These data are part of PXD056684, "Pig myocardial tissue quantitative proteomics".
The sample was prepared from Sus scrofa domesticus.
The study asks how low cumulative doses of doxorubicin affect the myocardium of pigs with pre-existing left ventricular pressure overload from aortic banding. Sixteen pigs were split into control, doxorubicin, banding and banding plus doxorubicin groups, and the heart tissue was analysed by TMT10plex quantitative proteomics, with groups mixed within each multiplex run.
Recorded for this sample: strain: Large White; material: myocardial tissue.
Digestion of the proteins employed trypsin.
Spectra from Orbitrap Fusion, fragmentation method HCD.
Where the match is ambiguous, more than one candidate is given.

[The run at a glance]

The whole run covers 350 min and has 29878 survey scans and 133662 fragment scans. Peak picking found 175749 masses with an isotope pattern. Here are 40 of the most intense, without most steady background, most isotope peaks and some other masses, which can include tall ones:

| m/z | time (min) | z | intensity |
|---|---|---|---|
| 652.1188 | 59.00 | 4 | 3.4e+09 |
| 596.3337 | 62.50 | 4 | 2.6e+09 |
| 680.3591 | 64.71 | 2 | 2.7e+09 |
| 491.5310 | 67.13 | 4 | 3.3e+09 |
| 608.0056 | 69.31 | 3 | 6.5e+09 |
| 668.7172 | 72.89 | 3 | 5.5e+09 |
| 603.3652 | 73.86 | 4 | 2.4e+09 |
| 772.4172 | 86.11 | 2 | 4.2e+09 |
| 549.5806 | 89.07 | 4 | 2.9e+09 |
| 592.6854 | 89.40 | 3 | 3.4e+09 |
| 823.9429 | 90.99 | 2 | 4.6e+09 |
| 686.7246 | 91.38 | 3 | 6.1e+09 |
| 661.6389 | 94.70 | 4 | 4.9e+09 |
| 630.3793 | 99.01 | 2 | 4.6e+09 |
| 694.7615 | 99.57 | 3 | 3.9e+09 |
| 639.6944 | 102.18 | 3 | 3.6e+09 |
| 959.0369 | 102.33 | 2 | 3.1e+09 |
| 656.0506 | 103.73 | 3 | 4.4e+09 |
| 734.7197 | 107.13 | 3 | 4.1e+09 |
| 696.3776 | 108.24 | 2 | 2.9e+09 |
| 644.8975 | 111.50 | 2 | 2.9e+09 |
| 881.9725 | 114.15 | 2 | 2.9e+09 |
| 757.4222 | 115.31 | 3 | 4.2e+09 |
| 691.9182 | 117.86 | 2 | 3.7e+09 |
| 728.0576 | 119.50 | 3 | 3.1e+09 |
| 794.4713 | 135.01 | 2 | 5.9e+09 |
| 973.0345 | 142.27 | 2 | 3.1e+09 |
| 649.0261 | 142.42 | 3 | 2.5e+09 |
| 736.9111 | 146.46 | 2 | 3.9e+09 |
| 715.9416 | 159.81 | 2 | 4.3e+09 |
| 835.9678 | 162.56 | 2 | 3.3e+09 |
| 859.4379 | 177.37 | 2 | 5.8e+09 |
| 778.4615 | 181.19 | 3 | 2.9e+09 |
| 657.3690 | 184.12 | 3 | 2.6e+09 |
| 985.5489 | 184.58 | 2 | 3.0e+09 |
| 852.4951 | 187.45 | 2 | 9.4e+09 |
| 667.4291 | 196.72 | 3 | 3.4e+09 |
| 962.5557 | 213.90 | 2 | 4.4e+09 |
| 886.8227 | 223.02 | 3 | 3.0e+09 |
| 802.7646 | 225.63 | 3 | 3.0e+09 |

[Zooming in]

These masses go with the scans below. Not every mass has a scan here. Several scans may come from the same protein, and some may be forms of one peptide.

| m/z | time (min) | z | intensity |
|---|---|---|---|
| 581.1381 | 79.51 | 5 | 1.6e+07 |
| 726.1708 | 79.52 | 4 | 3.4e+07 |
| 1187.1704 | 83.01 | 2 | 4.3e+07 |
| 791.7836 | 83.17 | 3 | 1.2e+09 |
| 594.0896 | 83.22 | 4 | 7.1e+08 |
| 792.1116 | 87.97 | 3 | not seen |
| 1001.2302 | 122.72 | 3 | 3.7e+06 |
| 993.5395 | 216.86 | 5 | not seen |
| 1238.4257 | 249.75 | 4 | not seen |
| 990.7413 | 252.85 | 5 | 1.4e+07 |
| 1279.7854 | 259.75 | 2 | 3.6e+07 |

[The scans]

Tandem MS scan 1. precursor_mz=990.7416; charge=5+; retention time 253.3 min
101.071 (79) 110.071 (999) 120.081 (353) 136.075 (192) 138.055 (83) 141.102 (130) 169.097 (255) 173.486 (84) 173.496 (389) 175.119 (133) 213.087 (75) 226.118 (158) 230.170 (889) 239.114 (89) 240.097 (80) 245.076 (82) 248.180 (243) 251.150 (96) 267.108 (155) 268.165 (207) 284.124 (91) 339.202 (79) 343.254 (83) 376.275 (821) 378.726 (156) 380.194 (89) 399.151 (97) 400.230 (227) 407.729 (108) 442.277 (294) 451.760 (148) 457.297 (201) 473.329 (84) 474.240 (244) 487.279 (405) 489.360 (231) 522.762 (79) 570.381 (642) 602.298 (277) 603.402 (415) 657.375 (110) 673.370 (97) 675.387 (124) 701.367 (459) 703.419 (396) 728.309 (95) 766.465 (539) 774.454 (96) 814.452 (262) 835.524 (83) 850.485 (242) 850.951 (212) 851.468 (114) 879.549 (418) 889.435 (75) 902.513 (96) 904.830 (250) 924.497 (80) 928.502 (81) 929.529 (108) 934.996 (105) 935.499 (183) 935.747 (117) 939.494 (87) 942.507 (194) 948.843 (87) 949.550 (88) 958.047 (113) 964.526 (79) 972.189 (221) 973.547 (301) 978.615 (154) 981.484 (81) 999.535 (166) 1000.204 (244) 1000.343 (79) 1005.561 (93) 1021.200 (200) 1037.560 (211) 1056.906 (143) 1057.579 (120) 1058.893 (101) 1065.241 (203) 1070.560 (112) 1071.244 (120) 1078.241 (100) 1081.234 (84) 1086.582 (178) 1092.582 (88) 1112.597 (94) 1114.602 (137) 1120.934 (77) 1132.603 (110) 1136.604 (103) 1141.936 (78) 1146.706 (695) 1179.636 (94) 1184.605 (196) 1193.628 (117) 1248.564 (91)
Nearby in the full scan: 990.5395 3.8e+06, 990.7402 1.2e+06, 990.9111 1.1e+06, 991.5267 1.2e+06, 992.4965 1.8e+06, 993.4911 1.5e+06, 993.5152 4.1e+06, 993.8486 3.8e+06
Sequence: (tmt)-EDQVLQQNPPK(tmt)FDK(tmt)IEDM(ox)AMLTFLHEPAVLYNLK(tmt) via the M+2 peak (0.50); alternatively (tmt)-EDQVLQQNPPK(tmt)FDK(tmt)IEDMAM(ox)LTFLHEPAVLYNLK(tmt) via the M+2 peak (0.45)
These differ only in where the modification sits.
From: Myosin-7 (MYH7, P79293)
Annotated peaks, taking the likeliest candidate: 101.07 = immonium Q | 110.07 = immonium H | 120.08 = immonium F | 136.08 = immonium Y | 230.17 = cleaved tag | 268.17 = PAV internal | 376.28 = y1 | 380.19 = LHE internal | 474.24 = b2 | 489.36 = y2 | 602.30 = b3 | 603.40 = y3 | 673.37 = a4 | 701.37 = b4 | 766.47 = y4 | 814.45 = b5 | 879.55 = y5 | 904.83 = b17(3+) | 924.50 = b6-18 | 942.51 = b6 | 978.62 = y6 | 999.54 = b13(2+) | 1021.20 = b20(3+) | 1058.89 = b21(3+) | 1070.56 = b7 | 1092.58 = b22(3+) | 1146.71 = y8 | 1184.61 = b8

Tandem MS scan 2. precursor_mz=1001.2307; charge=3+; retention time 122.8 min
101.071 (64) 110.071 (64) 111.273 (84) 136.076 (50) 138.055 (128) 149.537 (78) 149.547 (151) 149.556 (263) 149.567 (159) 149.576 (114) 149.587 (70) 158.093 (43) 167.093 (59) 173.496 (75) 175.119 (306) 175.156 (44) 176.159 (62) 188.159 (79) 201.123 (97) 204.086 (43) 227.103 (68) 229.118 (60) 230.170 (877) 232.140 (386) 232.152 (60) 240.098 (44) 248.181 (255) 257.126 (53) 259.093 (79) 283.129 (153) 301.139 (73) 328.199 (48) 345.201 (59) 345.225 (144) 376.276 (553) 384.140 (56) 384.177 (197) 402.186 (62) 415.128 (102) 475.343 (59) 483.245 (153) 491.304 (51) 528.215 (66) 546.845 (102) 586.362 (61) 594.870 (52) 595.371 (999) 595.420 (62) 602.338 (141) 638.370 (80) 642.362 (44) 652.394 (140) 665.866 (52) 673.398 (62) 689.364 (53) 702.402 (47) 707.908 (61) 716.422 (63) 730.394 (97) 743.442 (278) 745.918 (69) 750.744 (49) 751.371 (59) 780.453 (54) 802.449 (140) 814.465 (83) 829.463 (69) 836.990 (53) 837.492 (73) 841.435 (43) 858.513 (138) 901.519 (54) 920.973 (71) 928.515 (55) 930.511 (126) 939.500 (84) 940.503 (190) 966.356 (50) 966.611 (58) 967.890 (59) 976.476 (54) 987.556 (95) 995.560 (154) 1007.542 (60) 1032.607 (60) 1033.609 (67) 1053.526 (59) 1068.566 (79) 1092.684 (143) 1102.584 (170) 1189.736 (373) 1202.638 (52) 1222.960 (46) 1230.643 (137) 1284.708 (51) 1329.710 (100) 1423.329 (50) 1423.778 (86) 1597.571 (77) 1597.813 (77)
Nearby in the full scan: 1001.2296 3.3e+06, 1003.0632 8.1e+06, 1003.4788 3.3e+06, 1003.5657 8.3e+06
Sequence: (tmt)-TVTVK(succ)EDQVLQQNPPK(tmt)FDK(tmt) (0.90)
From: Myosin-7 (MYH7, P79293)
Annotated peaks: 101.07 = immonium Q | 230.17 = cleaved tag | 376.28 = y1 | 491.30 = y2 | 546.85 = y5(2+) | 586.36 = y6-18(2+) | 595.37 = y6(2+) | 638.37 = y3 | 652.39 = y7(2+) | 707.91 = y8-17(2+) | 716.42 = y8(2+) | 780.45 = y9(2+) | 814.47 = PPK(tmt)FD internal | 836.99 = y10(2+) | 837.49 = y10(2+) 13C | 858.51 = b5 | 987.56 = b6 | 995.56 = p-17(3+) | 1092.68 = y5 | 1102.58 = b7 | 1189.74 = y6 | 1230.64 = b8 | 1329.71 = b9

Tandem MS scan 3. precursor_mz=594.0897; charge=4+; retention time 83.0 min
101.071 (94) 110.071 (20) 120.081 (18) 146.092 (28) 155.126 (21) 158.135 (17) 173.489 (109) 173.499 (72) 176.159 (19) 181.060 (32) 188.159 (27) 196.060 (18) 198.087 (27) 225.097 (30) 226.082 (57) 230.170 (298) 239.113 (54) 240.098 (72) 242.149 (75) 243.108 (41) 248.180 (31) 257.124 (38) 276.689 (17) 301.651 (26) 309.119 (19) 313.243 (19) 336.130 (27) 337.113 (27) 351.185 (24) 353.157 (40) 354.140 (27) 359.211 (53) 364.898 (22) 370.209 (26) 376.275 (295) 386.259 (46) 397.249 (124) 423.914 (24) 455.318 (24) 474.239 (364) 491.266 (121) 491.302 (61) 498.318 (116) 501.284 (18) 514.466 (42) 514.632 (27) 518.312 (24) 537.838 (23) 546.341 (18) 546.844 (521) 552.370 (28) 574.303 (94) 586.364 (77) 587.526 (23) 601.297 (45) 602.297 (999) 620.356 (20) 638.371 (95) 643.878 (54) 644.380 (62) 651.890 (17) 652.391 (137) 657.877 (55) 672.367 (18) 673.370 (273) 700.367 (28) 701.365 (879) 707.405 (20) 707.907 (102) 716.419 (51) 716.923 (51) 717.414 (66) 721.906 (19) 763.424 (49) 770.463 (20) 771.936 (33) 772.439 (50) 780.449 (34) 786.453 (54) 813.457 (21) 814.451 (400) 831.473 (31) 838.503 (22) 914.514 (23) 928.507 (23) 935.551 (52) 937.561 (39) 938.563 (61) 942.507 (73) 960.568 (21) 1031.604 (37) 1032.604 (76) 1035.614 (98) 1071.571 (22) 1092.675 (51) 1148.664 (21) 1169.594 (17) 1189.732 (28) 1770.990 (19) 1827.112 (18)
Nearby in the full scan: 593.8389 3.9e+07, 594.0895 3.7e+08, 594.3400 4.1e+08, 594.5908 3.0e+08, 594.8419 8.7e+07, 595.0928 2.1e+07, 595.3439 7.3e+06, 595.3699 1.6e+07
Compared with scan 2, the neutral mass is about 628.34 Da lighter. Shared peaks include that scan's y2, y3, y5, y5(2+), y6, y7(2+), y8(2+) and y9(2+). Shifted by that mass: that scan's b6 to 359.21 (b1 here), b7 to 474.24 (b2 here), b8 to 602.30 (b3 here), b9 to 701.37 (b4 here).
Sequence: (tmt)-EDQVLQQNPPK(tmt)FDK(tmt) (0.99)
From: Myosin-7 (MYH7, P79293)
Annotated peaks: 101.07 = immonium Q | 120.08 = immonium F | 230.17 = cleaved tag | 242.15 = LQ internal | 243.11 = QN internal | 257.12 = QQ internal | 359.21 = b1 | 364.90 = y5(3+) | 370.21 = LQQ internal | 376.28 = y1 | 397.25 = y6(3+) | 455.32 = PK(tmt) internal | 474.24 = b2 | 491.30 = y2 | 498.32 = y4(2+) | 537.84 = y5-18(2+) | 546.84 = y5(2+) | 552.37 = PPK(tmt) internal | 574.30 = a3 | 586.36 = y6-18(2+) | 602.30 = b3 | 620.36 = y3-18 | 638.37 = y3 | 643.88 = y7-17(2+) | 644.38 = y7-17(2+) 13C | 652.39 = y7(2+) | 673.37 = a4 | 701.37 = b4 | 707.91 = y8-17(2+) | 716.42 = y8(2+) | 716.92 = y8(2+) 13C | 717.41 = PK(tmt)FD internal | 771.94 = y9-17(2+) | 772.44 = y9-17(2+) 13C | 780.45 = y9(2+) | 786.45 = a5 | 814.45 = b5 | 914.51 = a6 | 942.51 = b6 | 1092.68 = y5 | 1189.73 = y6

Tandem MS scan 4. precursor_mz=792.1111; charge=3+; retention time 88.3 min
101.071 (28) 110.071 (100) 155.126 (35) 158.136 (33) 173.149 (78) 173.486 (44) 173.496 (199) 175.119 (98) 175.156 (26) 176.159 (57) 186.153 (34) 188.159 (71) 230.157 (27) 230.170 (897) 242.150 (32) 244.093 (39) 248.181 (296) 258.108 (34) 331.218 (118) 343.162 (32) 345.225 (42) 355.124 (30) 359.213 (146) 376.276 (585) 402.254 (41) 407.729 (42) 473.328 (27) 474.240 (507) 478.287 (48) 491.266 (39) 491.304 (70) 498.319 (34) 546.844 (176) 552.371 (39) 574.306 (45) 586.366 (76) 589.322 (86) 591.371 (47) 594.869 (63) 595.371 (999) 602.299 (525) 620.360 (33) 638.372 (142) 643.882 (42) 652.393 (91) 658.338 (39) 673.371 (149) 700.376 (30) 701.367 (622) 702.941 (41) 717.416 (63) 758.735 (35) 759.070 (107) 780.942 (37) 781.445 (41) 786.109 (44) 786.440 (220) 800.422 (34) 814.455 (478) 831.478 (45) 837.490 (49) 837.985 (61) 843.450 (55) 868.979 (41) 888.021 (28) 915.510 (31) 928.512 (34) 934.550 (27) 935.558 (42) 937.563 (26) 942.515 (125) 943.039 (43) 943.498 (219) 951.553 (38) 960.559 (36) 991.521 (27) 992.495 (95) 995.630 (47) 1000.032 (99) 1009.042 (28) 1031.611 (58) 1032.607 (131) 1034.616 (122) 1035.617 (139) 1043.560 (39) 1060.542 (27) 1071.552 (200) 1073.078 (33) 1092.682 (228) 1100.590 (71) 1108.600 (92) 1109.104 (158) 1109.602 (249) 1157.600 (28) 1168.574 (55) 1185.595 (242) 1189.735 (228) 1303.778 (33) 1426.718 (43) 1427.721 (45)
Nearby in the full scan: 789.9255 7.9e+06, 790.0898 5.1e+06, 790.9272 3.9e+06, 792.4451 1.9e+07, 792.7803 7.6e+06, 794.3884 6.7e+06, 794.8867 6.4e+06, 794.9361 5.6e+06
Against scan 3, this peptide measures about 0.98 Da heavier. Shared peaks include that scan's y1, y2, y3, y4(2+), y5, y5(2+), y6 and y7(2+). Shifted by that mass, divided by the ion's charge: that scan's b6 to 943.50, y9(2+) to 780.94.
Sequence: (tmt)-EDQVLQ(deam)QNPPK(tmt)FDK(tmt) (0.65); alternatively (tmt)-EDQVLQQ(deam)NPPK(tmt)FDK(tmt) (0.30)
These differ only in where the modification sits.
From: Myosin-7 (MYH7, P79293)
Annotated peaks, taking the likeliest candidate: 101.07 = immonium Q | 230.17 = cleaved tag | 244.09 = DQ internal | 258.11 = Q(deam)Q internal | 331.22 = a1 | 343.16 = DQV internal | 359.21 = b1 | 376.28 = y1 | 474.24 = b2 | 491.30 = y2 | 498.32 = y4(2+) | 546.84 = y5(2+) | 552.37 = PPK(tmt) internal | 574.31 = a3 | 586.37 = y6-18(2+) | 595.37 = y6(2+) | 602.30 = b3 | 620.36 = y3-18 | 638.37 = y3 | 643.88 = y7-17(2+) | 652.39 = y7(2+) | 673.37 = a4 | 701.37 = b4 | 717.42 = PK(tmt)FD internal | 780.94 = y9(2+) | 781.45 = y9(2+) 13C | 786.11 = p-18(3+) | 786.44 = p-17(3+) | 814.46 = b5 | 837.49 = y10(2+) | 837.99 = y10(2+) 13C | 868.98 = b11(2+) | 942.52 = b12(2+) | 943.50 = b6 | 991.52 = b13-17(2+) | 995.63 = y4 | 1000.03 = b13(2+) | 1043.56 = a7 | 1071.55 = b7 | 1092.68 = y5 | 1157.60 = a8 | 1168.57 = b8-17 | 1185.60 = b8 | 1189.74 = y6 | 1303.78 = y7

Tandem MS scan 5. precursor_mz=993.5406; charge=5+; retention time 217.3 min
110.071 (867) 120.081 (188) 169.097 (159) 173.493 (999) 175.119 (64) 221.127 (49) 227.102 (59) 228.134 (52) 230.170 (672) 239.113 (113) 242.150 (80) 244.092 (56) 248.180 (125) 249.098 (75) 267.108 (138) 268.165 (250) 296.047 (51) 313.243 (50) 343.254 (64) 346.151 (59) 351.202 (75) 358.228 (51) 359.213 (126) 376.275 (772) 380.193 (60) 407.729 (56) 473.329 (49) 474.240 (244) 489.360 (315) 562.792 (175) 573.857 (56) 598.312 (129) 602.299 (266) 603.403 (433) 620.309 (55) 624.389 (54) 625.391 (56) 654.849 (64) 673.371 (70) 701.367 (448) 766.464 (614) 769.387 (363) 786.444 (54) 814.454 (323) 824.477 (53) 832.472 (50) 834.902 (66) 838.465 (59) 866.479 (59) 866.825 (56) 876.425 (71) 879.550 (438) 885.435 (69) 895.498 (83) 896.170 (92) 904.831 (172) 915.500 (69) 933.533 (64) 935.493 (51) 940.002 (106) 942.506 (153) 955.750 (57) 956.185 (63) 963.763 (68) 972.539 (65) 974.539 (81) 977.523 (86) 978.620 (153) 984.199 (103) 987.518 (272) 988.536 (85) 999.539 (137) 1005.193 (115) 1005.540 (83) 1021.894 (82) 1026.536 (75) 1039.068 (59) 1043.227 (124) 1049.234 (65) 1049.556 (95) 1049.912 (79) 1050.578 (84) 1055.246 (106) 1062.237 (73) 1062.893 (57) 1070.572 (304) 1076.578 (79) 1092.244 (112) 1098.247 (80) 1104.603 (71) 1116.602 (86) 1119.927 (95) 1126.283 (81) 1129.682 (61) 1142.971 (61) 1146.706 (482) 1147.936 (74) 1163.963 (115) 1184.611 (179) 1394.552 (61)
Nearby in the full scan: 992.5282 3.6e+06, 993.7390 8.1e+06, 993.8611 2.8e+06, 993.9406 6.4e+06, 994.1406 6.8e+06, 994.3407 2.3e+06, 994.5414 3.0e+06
Compared with scan 3, this peptide measures about 2590.34 Da heavier. Shared peaks include that scan's b1, b2, b3, b4, b5, b6 and y1.
Sequence: (tmt)-EDQVLQQNPPK(tmt)FDK(tmt)IEDM(ox)AM(ox)LTFLHEPAVLYNLK(tmt) (0.98)
From: Myosin-7 (MYH7, P79293)
Annotated peaks: 110.07 = immonium H | 120.08 = immonium F | 169.10 = PA internal | 227.10 = EP internal | 228.13 = QV internal | 230.17 = cleaved tag | 239.11 = HE-28 internal | 242.15 = LQ internal | 244.09 = DQ internal | 249.10 = HE-18 internal | 267.11 = HE internal | 268.17 = PAV internal | 359.21 = b1 | 376.28 = y1 | 380.19 = LHE internal | 474.24 = b2 | 489.36 = y2 | 573.86 = y8(2+) | 602.30 = b3 | 603.40 = y3 | 673.37 = a4 | 701.37 = b4 | 766.46 = y4 | 814.45 = b5 | 879.55 = y5 | 904.83 = b17(3+) | 942.51 = b6 | 977.52 = b19(3+) | 978.62 = y6 | 999.54 = b13(2+) | 1026.54 = b20(3+) | 1070.57 = b7 | 1129.68 = y8-17 | 1146.71 = y8 | 1184.61 = b8

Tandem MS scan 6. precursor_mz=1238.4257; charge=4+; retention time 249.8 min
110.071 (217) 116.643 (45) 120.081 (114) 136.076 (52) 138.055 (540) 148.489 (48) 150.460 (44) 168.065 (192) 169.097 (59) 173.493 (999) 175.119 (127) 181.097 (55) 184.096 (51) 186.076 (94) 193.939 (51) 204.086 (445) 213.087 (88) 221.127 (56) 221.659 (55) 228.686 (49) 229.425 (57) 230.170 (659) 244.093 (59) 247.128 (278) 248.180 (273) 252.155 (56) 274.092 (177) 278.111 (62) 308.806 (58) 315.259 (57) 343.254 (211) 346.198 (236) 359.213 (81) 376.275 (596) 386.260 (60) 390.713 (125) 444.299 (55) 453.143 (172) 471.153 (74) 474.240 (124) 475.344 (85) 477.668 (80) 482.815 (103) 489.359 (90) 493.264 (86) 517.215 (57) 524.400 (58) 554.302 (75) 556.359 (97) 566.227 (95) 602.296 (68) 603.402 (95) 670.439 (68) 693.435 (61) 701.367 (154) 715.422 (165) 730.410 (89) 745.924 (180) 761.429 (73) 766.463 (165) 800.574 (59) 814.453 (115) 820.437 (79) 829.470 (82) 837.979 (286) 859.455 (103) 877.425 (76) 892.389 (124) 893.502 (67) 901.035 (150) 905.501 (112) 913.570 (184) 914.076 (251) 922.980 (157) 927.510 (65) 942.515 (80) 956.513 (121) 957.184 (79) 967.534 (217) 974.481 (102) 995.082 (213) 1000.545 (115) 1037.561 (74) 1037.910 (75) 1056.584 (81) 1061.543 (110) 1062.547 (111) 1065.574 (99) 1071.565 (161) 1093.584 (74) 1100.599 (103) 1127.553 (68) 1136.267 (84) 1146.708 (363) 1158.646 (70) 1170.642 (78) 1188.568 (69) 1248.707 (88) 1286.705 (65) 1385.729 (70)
Sequence: (tmt)-EDQVLQQNPPK(tmt)FDK(tmt)IEDM(ox)AMLTFLHEPAVLYNLK(tmt) via the M+3 peak (0.35); alternatively (tmt)-EDQVLQQNPPK(tmt)FDK(tmt)IEDMAM(ox)LTFLHEPAVLYNLK(tmt) via the M+3 peak (0.35); alternatively (tmt)-EDQVLQQNP(ox)PK(tmt)FDK(tmt)IEDMAMLTFLHEPAVLYNLK(tmt) via the M+3 peak (0.05); alternatively (tmt)-EDQVLQQNPP(ox)K(tmt)FDK(tmt)IEDMAMLTFLHEPAVLYNLK(tmt) via the M+3 peak (0.05)
These differ only in where the modification sits.
From: Myosin-7 (MYH7, P79293), if the peptide is right
Annotated peaks, taking the likeliest candidate: 110.07 = immonium H | 120.08 = immonium F | 136.08 = immonium Y | 230.17 = cleaved tag | 359.21 = b1 | 376.28 = y1 | 474.24 = b2 | 489.36 = y2 | 602.30 = b3 | 603.40 = y3 | 701.37 = b4 | 766.46 = y4 | 814.45 = b5 | 942.52 = b6 | 1071.57 = y23(3+) | 1146.71 = y8

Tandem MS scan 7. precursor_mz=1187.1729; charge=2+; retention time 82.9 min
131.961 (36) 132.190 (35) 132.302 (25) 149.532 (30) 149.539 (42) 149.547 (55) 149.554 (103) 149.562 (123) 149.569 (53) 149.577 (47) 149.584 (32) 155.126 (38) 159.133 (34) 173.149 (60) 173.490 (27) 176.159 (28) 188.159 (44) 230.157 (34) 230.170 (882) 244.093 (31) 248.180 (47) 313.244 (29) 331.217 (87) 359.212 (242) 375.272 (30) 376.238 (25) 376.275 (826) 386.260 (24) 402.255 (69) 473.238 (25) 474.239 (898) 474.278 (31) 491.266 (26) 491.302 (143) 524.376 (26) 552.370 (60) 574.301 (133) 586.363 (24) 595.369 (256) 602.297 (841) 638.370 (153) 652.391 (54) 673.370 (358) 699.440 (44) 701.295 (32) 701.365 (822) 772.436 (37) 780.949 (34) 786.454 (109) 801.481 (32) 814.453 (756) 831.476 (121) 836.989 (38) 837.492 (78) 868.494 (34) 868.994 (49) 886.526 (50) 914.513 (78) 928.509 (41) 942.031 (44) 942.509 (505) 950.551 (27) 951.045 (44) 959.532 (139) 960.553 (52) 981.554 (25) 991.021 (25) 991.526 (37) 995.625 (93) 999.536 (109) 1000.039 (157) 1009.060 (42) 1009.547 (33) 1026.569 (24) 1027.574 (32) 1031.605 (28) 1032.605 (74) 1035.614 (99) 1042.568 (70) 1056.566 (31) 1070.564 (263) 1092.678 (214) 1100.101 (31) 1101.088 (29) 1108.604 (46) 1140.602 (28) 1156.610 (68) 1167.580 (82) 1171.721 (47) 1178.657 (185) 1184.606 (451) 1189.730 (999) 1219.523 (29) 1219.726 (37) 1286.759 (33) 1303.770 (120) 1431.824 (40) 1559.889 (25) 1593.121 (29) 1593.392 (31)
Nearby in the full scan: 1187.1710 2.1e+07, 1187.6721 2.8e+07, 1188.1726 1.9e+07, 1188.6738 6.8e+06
Same neutral mass as scan 3, in a different charge state and at about the same time. The peaks in common include that scan's b5, b6, y1, y2, y3, y5, y6 and y7(2+).
Sequence: (tmt)-EDQVLQQNPPK(tmt)FDK(tmt) (0.99)
From: Myosin-7 (MYH7, P79293)
Annotated peaks: 230.17 = cleaved tag | 244.09 = DQ internal | 331.22 = a1 | 359.21 = b1 | 376.28 = y1 | 474.24 = b2 | 474.28 = y2-17 | 491.30 = y2 | 552.37 = PPK(tmt) internal | 574.30 = a3 | 602.30 = b3 | 638.37 = y3 | 652.39 = y7(2+) | 673.37 = a4 | 699.44 = PPK(tmt)F internal | 701.37 = b4 | 786.45 = a5 | 814.45 = b5 | 836.99 = y10(2+) | 868.49 = b11(2+) | 868.99 = b11(2+) 13C | 886.53 = y11(2+) | 914.51 = a6 | 942.03 = b12(2+) | 942.51 = b6 | 950.55 = y12(2+) | 951.05 = y12(2+) 13C | 991.02 = b13-17(2+) | 991.53 = b13-17(2+) 13C | 995.63 = y4 | 999.54 = b13(2+) | 1000.04 = b13(2+) 13C | 1042.57 = a7 | 1070.56 = b7 | 1092.68 = y5 | 1156.61 = a8 | 1167.58 = b8-17 | 1171.72 = y6-18 | 1178.66 = p-17(2+) | 1184.61 = b8 | 1189.73 = y6 | 1286.76 = y7-17 | 1303.77 = y7 | 1431.82 = y8 | 1559.89 = y9

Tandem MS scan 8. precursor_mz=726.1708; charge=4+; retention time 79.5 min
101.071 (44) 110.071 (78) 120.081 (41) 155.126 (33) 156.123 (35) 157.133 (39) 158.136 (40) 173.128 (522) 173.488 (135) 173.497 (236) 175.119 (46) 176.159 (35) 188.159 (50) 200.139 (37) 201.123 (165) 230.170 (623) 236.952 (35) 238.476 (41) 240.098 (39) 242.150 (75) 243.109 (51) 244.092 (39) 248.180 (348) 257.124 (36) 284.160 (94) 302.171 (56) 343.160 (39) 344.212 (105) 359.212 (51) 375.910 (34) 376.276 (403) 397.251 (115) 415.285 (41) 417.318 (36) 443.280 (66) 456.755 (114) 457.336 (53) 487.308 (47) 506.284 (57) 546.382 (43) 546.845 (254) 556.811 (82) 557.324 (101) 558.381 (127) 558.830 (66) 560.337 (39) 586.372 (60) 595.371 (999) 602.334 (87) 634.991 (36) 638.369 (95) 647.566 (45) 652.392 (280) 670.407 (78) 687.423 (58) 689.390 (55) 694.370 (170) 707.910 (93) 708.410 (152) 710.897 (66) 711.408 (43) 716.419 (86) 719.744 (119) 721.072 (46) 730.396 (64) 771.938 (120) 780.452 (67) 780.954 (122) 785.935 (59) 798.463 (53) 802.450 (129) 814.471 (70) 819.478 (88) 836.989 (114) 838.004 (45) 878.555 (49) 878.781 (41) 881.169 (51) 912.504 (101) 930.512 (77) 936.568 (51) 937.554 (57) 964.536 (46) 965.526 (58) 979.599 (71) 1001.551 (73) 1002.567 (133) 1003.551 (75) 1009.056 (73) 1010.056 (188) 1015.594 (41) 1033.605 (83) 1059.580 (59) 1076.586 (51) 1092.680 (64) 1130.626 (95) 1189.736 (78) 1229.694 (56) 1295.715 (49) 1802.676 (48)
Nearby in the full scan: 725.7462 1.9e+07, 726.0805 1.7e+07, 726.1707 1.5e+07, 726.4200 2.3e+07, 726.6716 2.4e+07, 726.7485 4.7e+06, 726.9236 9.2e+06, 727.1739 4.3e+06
Compared with scan 2, this peptide measures about 100.02 Da lighter. Recurring here: that scan's y5, y5(2+), y6, y6(2+), y7(2+), y8(2+), y9(2+) and y10(2+). Moved by the same mass: scan 2's b7 to 1002.57, b8 to 1130.63, b9 to 1229.69.
Sequence: TVTVK(tmt)EDQVLQQNPPK(tmt)FDK(tmt) (0.99)
From: Myosin-7 (MYH7, P79293)
Annotated peaks: 101.07 = immonium Q | 120.08 = immonium F | 173.13 = a2 | 201.12 = b2 | 230.17 = cleaved tag | 242.15 = LQ internal | 243.11 = QN internal | 244.09 = DQ internal | 257.12 = QQ internal | 284.16 = b3-18 | 302.17 = b3 | 343.16 = DQV internal | 376.28 = y1 | 397.25 = y6(3+) | 457.34 = VK(tmt) internal | 487.31 = K(tmt)E internal | 546.85 = y5(2+) | 556.81 = b8-18(2+) | 558.38 = TVK(tmt) internal | 586.37 = VK(tmt)E internal | 595.37 = y6(2+) | 602.33 = K(tmt)ED internal | 638.37 = y3 | 652.39 = y7(2+) | 687.42 = TVK(tmt)E internal | 707.91 = y8-17(2+) | 708.41 = y8-17(2+) 13C | 716.42 = y8(2+) | 730.40 = K(tmt)EDQ internal | 771.94 = y9-17(2+) | 780.45 = y9(2+) | 780.95 = y9(2+) 13C | 814.47 = PPK(tmt)FD internal | 836.99 = y10(2+) | 1002.57 = b7 | 1092.68 = y5 | 1130.63 = b8 | 1189.74 = y6 | 1229.69 = b9

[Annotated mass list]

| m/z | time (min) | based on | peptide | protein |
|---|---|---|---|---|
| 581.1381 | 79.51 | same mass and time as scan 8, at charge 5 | TVTVK(tmt)EDQVLQQNPPK(tmt)FDK(tmt) | MYH7 |
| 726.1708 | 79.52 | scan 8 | TVTVK(tmt)EDQVLQQNPPK(tmt)FDK(tmt) | MYH7 |
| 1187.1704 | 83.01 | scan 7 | (tmt)-EDQVLQQNPPK(tmt)FDK(tmt) | MYH7 |
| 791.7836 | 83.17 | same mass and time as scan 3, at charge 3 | (tmt)-EDQVLQQNPPK(tmt)FDK(tmt) | MYH7 |
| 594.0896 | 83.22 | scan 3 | (tmt)-EDQVLQQNPPK(tmt)FDK(tmt) | MYH7 |
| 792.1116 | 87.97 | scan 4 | (tmt)-EDQVLQ(deam)QNPPK(tmt)FDK(tmt) (site uncertain) | MYH7 |
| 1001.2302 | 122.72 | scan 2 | (tmt)-TVTVK(succ)EDQVLQQNPPK(tmt)FDK(tmt) | MYH7 |
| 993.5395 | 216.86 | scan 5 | (tmt)-EDQVLQQNPPK(tmt)FDK(tmt)IEDM(ox)AM(ox)LTFLHEPAVLYNLK(tmt) | MYH7 |
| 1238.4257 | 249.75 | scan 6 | (tmt)-EDQVLQQNPPK(tmt)FDK(tmt)IEDM(ox)AMLTFLHEPAVLYNLK(tmt) via the M+3 peak (only a guess) | MYH7, if the peptide is right |
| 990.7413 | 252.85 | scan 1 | (tmt)-EDQVLQQNPPK(tmt)FDK(tmt)IEDM(ox)AMLTFLHEPAVLYNLK(tmt) via the M+2 peak (site uncertain) | MYH7 |
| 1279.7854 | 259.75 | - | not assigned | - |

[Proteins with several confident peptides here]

- Scans 1, 2, 3, 4, 5, 7 and 8: 3 peptides of Myosin-7 (MYH7, P79293). These scans cover residues 68-106 of its 1935 residues. Scan 6 may belong here too.